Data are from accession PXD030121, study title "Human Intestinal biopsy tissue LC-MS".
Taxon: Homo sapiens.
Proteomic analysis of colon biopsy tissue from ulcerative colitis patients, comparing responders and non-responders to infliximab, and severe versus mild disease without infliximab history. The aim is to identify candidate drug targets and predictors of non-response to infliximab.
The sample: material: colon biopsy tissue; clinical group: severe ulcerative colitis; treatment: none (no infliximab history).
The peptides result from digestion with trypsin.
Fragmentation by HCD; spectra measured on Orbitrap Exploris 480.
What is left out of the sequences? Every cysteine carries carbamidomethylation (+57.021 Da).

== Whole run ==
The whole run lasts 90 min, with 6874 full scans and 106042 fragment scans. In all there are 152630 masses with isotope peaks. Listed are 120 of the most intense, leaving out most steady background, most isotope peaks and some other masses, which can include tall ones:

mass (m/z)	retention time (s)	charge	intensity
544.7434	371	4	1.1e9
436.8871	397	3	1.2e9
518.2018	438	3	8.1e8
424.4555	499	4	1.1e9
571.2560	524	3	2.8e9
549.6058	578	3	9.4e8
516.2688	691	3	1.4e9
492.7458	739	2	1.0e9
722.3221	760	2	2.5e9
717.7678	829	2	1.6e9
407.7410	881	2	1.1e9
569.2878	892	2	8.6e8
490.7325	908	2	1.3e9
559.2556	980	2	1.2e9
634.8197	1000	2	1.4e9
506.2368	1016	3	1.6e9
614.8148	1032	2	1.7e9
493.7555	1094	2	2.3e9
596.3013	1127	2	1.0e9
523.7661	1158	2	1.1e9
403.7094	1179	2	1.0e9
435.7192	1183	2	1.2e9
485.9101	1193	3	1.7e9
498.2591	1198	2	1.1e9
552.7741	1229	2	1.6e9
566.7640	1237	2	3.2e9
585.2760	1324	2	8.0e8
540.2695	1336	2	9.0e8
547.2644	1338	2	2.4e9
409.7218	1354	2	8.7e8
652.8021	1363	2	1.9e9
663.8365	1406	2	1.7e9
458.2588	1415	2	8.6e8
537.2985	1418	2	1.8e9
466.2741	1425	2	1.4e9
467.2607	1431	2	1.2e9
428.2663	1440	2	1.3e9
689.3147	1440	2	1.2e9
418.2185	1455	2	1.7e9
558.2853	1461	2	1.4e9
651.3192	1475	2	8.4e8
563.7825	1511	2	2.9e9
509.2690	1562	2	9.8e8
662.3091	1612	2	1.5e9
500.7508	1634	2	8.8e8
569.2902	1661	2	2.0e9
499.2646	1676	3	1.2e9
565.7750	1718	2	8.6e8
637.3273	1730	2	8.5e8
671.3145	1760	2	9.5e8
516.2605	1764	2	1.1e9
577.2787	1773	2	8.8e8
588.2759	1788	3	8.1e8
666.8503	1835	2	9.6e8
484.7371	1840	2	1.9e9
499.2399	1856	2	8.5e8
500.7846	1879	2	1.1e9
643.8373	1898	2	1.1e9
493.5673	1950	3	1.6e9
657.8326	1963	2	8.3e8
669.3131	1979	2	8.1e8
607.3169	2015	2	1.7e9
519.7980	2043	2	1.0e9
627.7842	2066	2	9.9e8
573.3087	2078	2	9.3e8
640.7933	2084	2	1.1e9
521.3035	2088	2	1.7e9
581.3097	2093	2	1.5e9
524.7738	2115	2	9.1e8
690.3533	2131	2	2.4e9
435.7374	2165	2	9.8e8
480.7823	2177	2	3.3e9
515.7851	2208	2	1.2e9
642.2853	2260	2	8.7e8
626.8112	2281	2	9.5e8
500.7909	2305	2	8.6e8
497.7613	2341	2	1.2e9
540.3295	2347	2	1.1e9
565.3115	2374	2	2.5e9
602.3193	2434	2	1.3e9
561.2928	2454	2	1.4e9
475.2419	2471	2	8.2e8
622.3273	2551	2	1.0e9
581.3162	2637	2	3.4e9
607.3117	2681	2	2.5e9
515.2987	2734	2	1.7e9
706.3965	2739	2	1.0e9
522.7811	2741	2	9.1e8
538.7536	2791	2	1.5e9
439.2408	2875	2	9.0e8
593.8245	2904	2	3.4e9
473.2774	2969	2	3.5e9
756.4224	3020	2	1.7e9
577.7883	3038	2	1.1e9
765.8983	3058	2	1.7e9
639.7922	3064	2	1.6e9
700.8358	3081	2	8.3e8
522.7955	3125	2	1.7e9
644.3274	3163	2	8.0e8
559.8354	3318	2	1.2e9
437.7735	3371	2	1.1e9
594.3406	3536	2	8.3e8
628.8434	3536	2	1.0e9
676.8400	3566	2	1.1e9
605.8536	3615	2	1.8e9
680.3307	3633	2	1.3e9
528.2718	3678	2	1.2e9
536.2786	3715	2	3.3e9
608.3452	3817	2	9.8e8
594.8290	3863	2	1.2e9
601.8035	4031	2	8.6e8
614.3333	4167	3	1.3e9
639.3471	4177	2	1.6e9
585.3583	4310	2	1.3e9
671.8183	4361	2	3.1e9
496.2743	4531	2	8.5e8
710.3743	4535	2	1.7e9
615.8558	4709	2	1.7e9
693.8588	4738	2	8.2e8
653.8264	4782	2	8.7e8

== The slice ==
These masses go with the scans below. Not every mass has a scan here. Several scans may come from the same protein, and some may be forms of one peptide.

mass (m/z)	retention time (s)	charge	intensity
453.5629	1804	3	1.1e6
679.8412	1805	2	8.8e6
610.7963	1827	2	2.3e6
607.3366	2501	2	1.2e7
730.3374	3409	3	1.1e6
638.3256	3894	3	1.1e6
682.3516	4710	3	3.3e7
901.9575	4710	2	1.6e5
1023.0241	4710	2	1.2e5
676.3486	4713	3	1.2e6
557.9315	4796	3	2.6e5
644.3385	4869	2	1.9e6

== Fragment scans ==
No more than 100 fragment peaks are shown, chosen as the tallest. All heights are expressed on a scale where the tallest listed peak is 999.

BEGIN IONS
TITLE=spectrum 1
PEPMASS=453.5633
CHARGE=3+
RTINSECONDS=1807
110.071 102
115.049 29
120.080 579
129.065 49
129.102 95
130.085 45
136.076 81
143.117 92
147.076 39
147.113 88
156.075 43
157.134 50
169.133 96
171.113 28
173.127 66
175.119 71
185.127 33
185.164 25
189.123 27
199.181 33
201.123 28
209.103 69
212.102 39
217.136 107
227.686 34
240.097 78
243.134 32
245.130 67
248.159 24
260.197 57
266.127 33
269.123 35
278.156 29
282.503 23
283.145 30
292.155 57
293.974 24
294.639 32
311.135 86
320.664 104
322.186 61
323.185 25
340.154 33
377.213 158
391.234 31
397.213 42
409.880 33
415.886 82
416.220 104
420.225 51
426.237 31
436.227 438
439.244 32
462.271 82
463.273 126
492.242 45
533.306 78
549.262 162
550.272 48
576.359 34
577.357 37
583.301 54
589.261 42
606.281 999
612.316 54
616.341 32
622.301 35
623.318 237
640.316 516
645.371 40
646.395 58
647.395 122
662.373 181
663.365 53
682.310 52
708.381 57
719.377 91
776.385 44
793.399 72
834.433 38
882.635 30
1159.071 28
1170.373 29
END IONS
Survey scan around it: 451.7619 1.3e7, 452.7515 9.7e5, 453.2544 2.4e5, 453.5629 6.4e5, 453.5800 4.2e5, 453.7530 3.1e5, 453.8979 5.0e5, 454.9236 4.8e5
Peptide call: HALNFGIGGDTTR (99%)
Annotation: 175.119 is y1+; 377.213 is y3+; 492.242 is y4+; 549.262 is y5+; 606.281 is y6+; 719.377 is y7+; 776.385 is y8+; 209.103 is b2+; 322.186 is b3+; 436.227 is b4+; 583.301 is b5+; 292.155 is b5++; 640.316 is b6+; 320.664 is b6++; 266.127 is y5-H2O++; 589.261 is y6-NH3+; 294.639 is y6-H2O++; 283.145 is b5-H2O++; 622.301 is b6-H2O+; 793.399 is b8-NH3+; 115.049 is int GG; 143.117 is int GI-CO; 157.134 is int AL-CO; 171.113 is int GI; 185.127 is int AL; 110.071 is immonium H; 120.080 is immonium F

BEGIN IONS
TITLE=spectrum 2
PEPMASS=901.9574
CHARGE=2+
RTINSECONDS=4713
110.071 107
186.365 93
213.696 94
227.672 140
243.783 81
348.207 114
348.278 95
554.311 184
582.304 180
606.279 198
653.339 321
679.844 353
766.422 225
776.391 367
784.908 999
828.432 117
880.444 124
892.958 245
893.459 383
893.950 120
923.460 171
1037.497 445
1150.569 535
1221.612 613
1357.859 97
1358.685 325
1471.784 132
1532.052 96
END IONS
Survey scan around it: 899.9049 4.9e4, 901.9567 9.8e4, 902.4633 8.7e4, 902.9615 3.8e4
Against scan 1, this peptide measures about 444.23 Da heavier. Shared peaks include that scan's y6+ and y8+. Moved by the same mass: scan 1's b2+ to 653.339 (b6+ here), b3+ to 766.422 (b7+ here).
Peptide call: FSPLHALNFGIGGDTTR (99%)
Annotation: 606.279 is y6+; 776.391 is y8+; 923.460 is y9+; 1037.497 is y10+; 1150.569 is y11+; 1221.612 is y12+; 1358.685 is y13+; 679.844 is y13++; 1471.784 is y14+; 784.908 is y15++; 828.432 is y16++; 582.304 is b5+; 653.339 is b6+; 766.422 is b7+; 554.311 is a5+; 892.958 is precursor-H2O++; 893.459 is precursor-NH3++; 110.071 is immonium H

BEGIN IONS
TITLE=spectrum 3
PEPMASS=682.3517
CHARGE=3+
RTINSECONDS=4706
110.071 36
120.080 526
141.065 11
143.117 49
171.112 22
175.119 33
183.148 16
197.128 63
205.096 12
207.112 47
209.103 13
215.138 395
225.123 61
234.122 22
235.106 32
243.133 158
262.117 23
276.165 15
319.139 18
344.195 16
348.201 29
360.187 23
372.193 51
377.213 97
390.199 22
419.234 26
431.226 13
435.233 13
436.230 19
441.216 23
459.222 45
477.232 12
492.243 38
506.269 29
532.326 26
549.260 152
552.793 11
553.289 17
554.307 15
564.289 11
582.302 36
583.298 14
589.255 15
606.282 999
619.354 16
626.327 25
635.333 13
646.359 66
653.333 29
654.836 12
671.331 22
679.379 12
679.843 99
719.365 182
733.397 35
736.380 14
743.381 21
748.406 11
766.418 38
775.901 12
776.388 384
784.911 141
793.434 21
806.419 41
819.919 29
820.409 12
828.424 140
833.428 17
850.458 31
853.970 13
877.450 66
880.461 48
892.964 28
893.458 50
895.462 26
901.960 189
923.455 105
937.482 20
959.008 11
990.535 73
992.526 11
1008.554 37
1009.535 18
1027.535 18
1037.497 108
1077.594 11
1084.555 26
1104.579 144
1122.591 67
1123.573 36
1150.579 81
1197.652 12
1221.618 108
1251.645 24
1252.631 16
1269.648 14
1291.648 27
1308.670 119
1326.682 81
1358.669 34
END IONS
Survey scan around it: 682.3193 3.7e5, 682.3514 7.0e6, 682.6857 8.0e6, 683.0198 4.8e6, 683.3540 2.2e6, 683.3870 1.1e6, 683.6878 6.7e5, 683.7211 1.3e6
Relative to scan 2, this peptide measures about 242.13 Da heavier. The two peak together, so the shorter may have broken off the longer in the ion source. The peaks in common include that scan's y9+, y10+, y11+, y12+, y13+, y13++, y15++ and y16++. Moved by the same mass: scan 2's b6+ to 895.462 (b8+ here), b7+ to 1008.554 (b9+ here).
Peptide call: ELFSPLHALNFGIGGDTTR (99%)
Annotation: 175.119 is y1+; 276.165 is y2+; 377.213 is y3+; 492.243 is y4+; 549.260 is y5+; 606.282 is y6+; 719.365 is y7+; 360.187 is y7++; 776.388 is y8+; 923.455 is y9+; 1037.497 is y10+; 1150.579 is y11+; 1221.618 is y12+; 1358.669 is y13+; 679.843 is y13++; 736.380 is y14++; 784.911 is y15++; 828.424 is y16++; 901.960 is y17++; 243.133 is b2+; 390.199 is b3+; 477.232 is b4+; 895.462 is b8+; 1008.554 is b9+; 1122.591 is b10+; 1269.648 is b11+; 635.333 is b11++; 1326.682 is b12+; 589.255 is y6-NH3+; 671.331 is y13-NH3++; 775.901 is y15-H2O++; 819.919 is y16-NH3++; 225.123 is b2-H2O+; 372.193 is b3-H2O+; 459.222 is b4-H2O+; 806.419 is b7-H2O+; 877.450 is b8-H2O+; 990.535 is b9-H2O+; 1104.579 is b10-H2O+; 552.793 is b10-H2O++; 553.289 is b10-NH3++; 1251.645 is b11-H2O+; 1252.631 is b11-NH3+; 626.327 is b11-H2O++; 1308.670 is b12-H2O+; 654.836 is b12-H2O++; 215.138 is a2+; 143.117 is int GI-CO; 171.112 is int GI; 205.096 is int FG; 207.112 is int FS-CO; 209.103 is int HA; 234.122 is int NF-CO; 235.106 is int FS; 262.117 is int NF; 319.139 is int NFG; 348.201 is int PLH; 435.233 is int SPLH; 436.230 is int HALN; 532.326 is int PLHAL; 110.071 is immonium H; 120.080 is immonium F

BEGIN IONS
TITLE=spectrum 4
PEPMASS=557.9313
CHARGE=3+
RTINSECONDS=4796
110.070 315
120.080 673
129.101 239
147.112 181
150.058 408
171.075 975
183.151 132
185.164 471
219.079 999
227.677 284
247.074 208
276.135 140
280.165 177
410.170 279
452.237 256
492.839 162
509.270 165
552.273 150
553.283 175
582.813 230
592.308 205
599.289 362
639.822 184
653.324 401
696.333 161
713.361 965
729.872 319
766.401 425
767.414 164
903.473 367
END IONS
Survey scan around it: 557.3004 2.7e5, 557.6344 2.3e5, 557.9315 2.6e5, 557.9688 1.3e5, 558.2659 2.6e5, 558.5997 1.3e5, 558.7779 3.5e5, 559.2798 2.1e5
Peptide call: DMFDFLHLTGGGYAK (99%)
Annotation: 147.112 is y1+; 552.273 is y6+; 653.324 is y7+; 766.401 is y8+; 903.473 is y9+; 452.237 is y9++; 639.822 is y12++; 713.361 is y13++; 247.074 is b2+; 129.101 is y1-H2O+; 219.079 is a2+; 410.170 is int FDF; 110.070 is immonium H; 120.080 is immonium F

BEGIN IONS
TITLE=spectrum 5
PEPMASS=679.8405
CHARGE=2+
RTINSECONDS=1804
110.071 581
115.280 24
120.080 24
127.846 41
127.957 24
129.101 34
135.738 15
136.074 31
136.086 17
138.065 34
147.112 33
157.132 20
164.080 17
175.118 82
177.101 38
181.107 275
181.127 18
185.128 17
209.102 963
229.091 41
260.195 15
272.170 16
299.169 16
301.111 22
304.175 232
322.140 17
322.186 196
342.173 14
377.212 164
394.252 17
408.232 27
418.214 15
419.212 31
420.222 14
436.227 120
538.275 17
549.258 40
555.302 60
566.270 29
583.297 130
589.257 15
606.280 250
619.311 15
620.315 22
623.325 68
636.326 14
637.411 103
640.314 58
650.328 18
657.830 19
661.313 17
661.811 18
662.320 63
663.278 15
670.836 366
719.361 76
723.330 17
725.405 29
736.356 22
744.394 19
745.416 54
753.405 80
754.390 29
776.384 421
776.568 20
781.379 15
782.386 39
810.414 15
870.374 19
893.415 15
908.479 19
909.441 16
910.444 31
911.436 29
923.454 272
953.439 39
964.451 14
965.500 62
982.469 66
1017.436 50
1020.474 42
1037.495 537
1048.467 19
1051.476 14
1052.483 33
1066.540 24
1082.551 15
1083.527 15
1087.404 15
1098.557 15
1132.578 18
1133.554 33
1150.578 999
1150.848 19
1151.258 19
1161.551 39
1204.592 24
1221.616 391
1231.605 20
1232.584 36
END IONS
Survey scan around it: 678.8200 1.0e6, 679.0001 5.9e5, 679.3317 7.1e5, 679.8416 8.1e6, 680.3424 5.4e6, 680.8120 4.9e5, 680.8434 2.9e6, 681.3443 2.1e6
Same neutral mass as scan 1, in a different charge state and at about the same time. Recurring here: scan 1's b5+, b6+, y1+, y3+, y5+, y6+, y7+ and y8+.
Peptide call: HALNFGIGGDTTR (99%)
Annotation: 175.118 is y1+; 377.212 is y3+; 549.258 is y5+; 606.280 is y6+; 719.361 is y7+; 776.384 is y8+; 923.454 is y9+; 1037.495 is y10+; 1150.578 is y11+; 1221.616 is y12+; 209.102 is b2+; 322.186 is b3+; 436.227 is b4+; 583.297 is b5+; 640.314 is b6+; 753.405 is b7+; 810.414 is b8+; 982.469 is b10+; 589.257 is y6-NH3+; 1020.474 is y10-NH3+; 1133.554 is y11-NH3+; 1204.592 is y12-NH3+; 304.175 is b3-H2O+; 418.214 is b4-H2O+; 566.270 is b5-NH3+; 964.451 is b10-H2O+; 181.107 is a2+; 408.232 is a4+; 555.302 is a5+; 725.405 is a7+; 670.836 is precursor-H2O++; 157.132 is int AL-CO; 185.128 is int AL; 299.169 is int ALN; 110.071 is immonium H; 120.080 is immonium F

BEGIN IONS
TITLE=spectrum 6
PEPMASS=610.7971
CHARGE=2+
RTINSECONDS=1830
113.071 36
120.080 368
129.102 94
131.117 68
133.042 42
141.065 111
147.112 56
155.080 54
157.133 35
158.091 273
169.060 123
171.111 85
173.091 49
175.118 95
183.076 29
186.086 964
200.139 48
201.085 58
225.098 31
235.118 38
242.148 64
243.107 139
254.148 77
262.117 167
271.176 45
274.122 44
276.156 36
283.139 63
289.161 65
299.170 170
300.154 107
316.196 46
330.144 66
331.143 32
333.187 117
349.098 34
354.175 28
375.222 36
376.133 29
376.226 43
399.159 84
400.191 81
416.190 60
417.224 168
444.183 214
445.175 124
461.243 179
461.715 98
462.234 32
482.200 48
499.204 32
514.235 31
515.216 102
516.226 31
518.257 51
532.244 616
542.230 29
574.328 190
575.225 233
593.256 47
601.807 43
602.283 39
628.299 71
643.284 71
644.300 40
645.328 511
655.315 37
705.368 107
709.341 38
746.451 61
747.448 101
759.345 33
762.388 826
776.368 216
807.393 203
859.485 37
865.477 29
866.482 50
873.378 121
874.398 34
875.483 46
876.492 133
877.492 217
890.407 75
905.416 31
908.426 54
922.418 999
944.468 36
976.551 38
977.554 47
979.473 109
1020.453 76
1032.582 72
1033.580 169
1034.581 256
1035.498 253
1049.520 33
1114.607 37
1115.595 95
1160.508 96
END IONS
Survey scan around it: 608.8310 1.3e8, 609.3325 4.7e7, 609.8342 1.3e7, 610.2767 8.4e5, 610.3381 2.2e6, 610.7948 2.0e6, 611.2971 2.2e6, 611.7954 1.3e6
Peptide call: ANICGMIQGTR (99%)
Annotation: 175.118 is y1+; 333.187 is y3+; 461.243 is y4+; 574.328 is y5+; 705.368 is y6+; 762.388 is y7+; 922.418 is y8+; 461.715 is y8++; 1035.498 is y9+; 518.257 is y9++; 186.086 is b2+; 299.170 is b3+; 516.226 is b5+; 169.060 is b2-NH3+; 158.091 is a2+; 271.176 is a3+; 602.283 is precursor-NH3++; 331.143 is int ICG; 349.098 is int CGM; 133.042 is immonium C(cam)

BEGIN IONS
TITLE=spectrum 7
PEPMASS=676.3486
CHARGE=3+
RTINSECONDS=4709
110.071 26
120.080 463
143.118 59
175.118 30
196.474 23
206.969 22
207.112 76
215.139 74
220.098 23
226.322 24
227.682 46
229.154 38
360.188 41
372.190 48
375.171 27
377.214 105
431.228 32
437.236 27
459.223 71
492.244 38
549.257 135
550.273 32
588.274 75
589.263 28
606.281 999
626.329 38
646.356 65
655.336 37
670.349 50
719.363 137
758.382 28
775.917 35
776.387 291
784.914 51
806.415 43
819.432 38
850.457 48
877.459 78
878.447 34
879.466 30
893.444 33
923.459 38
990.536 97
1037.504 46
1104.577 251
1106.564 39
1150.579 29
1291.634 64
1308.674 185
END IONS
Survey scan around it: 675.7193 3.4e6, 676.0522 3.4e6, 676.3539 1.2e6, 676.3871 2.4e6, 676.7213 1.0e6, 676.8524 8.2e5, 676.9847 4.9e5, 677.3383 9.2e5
Against scan 3, the neutral mass is about 18.01 Da lighter. Shared peaks include that scan's y6+, y7+, y7++, y8+, y9+, y10+, y11+ and y15++. Shifted by that mass: scan 3's b3+ to 372.190, b4+ to 459.223, b8+ to 877.459, b9+ to 990.536, b10+ to 1104.577.
Peptide call: E[Dehydrated]LFSPLHALNFGIGGDTTR (60%) or ELFS[Dehydrated]PLHALNFGIGGDTTR (25%)
Positional isomers that this scan does not fully resolve.
Annotation, taking the likeliest candidate: 175.118 is y1+; 377.214 is y3+; 492.244 is y4+; 549.257 is y5+; 606.281 is y6+; 719.363 is y7+; 360.188 is y7++; 776.387 is y8+; 923.459 is y9+; 1037.504 is y10+; 1150.579 is y11+; 784.914 is y15++; 372.190 is b3+; 459.223 is b4+; 806.415 is b7+; 877.459 is b8+; 990.536 is b9+; 1104.577 is b10+; 626.329 is b11++; 1308.674 is b12+; 588.274 is y6-H2O+; 589.263 is y6-NH3+; 758.382 is y8-H2O+; 775.917 is y15-H2O++; 819.432 is y16-H2O++; 893.444 is y17-NH3++; 207.112 is b2-H2O+; 1291.634 is b12-NH3+; 431.228 is a4+; 670.349 is precursor-H2O+++; 110.071 is immonium H; 120.080 is immonium F

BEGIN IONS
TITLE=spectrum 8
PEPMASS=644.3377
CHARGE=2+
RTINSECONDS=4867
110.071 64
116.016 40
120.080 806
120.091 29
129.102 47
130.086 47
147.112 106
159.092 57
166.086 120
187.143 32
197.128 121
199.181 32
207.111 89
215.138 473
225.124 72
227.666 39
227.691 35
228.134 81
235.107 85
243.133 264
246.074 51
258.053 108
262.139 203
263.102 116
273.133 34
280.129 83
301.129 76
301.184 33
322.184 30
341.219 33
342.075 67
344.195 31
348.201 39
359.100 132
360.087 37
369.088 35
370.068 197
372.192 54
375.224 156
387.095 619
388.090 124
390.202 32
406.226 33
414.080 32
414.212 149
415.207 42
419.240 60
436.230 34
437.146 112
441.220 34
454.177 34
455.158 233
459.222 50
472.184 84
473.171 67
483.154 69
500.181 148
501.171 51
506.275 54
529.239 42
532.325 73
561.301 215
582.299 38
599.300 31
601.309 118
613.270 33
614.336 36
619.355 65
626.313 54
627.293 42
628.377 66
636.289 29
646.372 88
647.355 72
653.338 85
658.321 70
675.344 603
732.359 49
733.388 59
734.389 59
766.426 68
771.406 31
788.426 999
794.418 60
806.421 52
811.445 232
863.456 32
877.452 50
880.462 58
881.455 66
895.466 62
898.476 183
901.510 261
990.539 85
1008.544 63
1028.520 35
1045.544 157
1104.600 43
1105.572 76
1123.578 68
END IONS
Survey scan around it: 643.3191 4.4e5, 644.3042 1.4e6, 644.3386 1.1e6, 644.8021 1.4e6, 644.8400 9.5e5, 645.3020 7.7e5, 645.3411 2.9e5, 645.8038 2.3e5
Relative to scan 3, this peptide measures about 757.37 Da lighter. Shared peaks include scan 3's b2+, b3+, b8+ and b9+. Shifted by that mass, divided by the ion's charge: that scan's y9+ to 166.086 (y1+ here), y10+ to 280.129 (y2+ here), y13+ to 601.309 (y5+ here), y15++ to 406.226 (y7++ here).
Peptide call: ELFSPLHALNF (99%)
Annotation: 166.086 is y1+; 280.129 is y2+; 601.309 is y5+; 811.445 is y7+; 406.226 is y7++; 898.476 is y8+; 1045.544 is y9+; 243.133 is b2+; 390.202 is b3+; 895.466 is b8+; 1008.544 is b9+; 263.102 is y2-NH3+; 794.418 is y7-NH3+; 880.462 is y8-H2O+; 881.455 is y8-NH3+; 1028.520 is y9-NH3+; 225.124 is b2-H2O+; 372.192 is b3-H2O+; 459.222 is b4-H2O+; 806.421 is b7-H2O+; 877.452 is b8-H2O+; 990.539 is b9-H2O+; 1105.572 is b10-NH3+; 215.138 is a2+; 322.184 is int LHA; 348.201 is int PLH; 419.240 is int PLHA; 436.230 is int HALN; 532.325 is int PLHAL; 110.071 is immonium H; 120.080 is immonium F

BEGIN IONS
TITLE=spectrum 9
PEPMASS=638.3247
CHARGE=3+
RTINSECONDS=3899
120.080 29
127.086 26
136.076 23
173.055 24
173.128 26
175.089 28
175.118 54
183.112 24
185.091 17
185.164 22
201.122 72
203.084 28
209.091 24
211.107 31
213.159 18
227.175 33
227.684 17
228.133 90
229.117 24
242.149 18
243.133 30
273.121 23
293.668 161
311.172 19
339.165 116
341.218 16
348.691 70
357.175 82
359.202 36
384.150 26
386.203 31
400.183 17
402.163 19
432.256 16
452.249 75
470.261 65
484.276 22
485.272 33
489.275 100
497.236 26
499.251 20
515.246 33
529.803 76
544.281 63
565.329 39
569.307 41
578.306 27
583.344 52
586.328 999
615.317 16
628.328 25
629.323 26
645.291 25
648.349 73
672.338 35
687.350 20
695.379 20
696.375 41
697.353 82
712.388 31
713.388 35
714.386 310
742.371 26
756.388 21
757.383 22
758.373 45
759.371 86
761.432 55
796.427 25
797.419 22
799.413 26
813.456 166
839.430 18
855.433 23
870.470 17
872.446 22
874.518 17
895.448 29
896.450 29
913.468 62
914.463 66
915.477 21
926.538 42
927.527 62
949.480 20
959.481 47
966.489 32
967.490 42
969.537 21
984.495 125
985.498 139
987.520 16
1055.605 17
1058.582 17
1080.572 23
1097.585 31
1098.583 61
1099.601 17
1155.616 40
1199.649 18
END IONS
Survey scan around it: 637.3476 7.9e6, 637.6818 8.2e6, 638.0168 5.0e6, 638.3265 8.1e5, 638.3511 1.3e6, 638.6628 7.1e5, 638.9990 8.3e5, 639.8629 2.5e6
Peptide call: AMLEEALPVSLSQGQPSR (90%)
Annotation: 175.118 is y1+; 359.202 is y3+; 544.281 is y5+; 672.338 is y6+; 759.371 is y7+; 872.446 is y8+; 959.481 is y9+; 1155.616 is y11+; 578.306 is y11++; 799.413 is y15++; 203.084 is b2+; 645.291 is b6+; 758.373 is b7+; 855.433 is b8+; 569.307 is y11-H2O++; 175.089 is a2+
Likely co-fragmented peptide: EVQLVETGGGLIQPGGSLR (3+), giving 229.117 is b2+; 357.175 is b3+; 432.256 is y4+; 470.261 is b4+; 489.275 is y5+; 586.328 is y6+; 714.386 is y7+

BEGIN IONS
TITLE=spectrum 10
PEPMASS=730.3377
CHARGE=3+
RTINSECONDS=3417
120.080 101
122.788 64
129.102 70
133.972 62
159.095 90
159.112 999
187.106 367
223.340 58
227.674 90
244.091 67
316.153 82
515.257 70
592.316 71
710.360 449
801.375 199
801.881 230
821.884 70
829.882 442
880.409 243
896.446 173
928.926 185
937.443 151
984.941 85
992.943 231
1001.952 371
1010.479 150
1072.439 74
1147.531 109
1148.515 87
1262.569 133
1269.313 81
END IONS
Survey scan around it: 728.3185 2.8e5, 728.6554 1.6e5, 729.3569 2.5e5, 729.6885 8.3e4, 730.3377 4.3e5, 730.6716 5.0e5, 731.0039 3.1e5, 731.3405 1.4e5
Peptide call: SVENTGPLEDHNWPQYFR (99%)
Annotation: 710.360 is y5+; 896.446 is y6+; 1010.479 is y7+; 1147.531 is y8+; 1262.569 is y9+; 801.375 is y12++; 829.882 is y13++; 880.409 is y14++; 937.443 is y15++; 1001.952 is y16++; 187.106 is b2+; 316.153 is b3+; 928.926 is y15-NH3++; 992.943 is y16-H2O++; 159.112 is a2+; 244.091 is int EN; 120.080 is immonium F; 801.881 is y12++ isotope

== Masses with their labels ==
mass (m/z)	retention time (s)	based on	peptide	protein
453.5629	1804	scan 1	HALNFGIGGDTTR	PAFAH1B2
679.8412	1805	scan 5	HALNFGIGGDTTR	PAFAH1B2
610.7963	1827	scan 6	ANICGMIQGTR	MEP1A
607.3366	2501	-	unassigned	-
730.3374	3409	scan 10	SVENTGPLEDHNWPQYFR	MEP1A
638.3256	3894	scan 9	AMLEEALPVSLSQGQPSR	MEP1A
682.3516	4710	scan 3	ELFSPLHALNFGIGGDTTR	PAFAH1B2
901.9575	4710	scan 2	FSPLHALNFGIGGDTTR	PAFAH1B2
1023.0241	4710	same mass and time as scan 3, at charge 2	ELFSPLHALNFGIGGDTTR	PAFAH1B2
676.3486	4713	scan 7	E[Dehydrated]LFSPLHALNFGIGGDTTR (site uncertain)	PAFAH1B2
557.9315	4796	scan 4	DMFDFLHLTGGGYAK	PAFAH1B2
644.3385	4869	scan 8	ELFSPLHALNF	PAFAH1B2 (or a close relative)

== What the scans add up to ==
- Scans 1, 2, 3, 4, 5, 7 and 8: 5 peptides of Platelet-activating factor acetylhydrolase IB subunit alpha2 (PAFAH1B2, P68402). These scans cover residues 61-79 and 190-204 of its 229 residues. 1 of the peptides could also come from a close relative.
- Scans 6, 9 and 10: 3 peptides of Meprin A subunit alpha (MEP1A, Q16819). These scans cover residues 274-284, 633-650 and 654-671 of its 746 residues.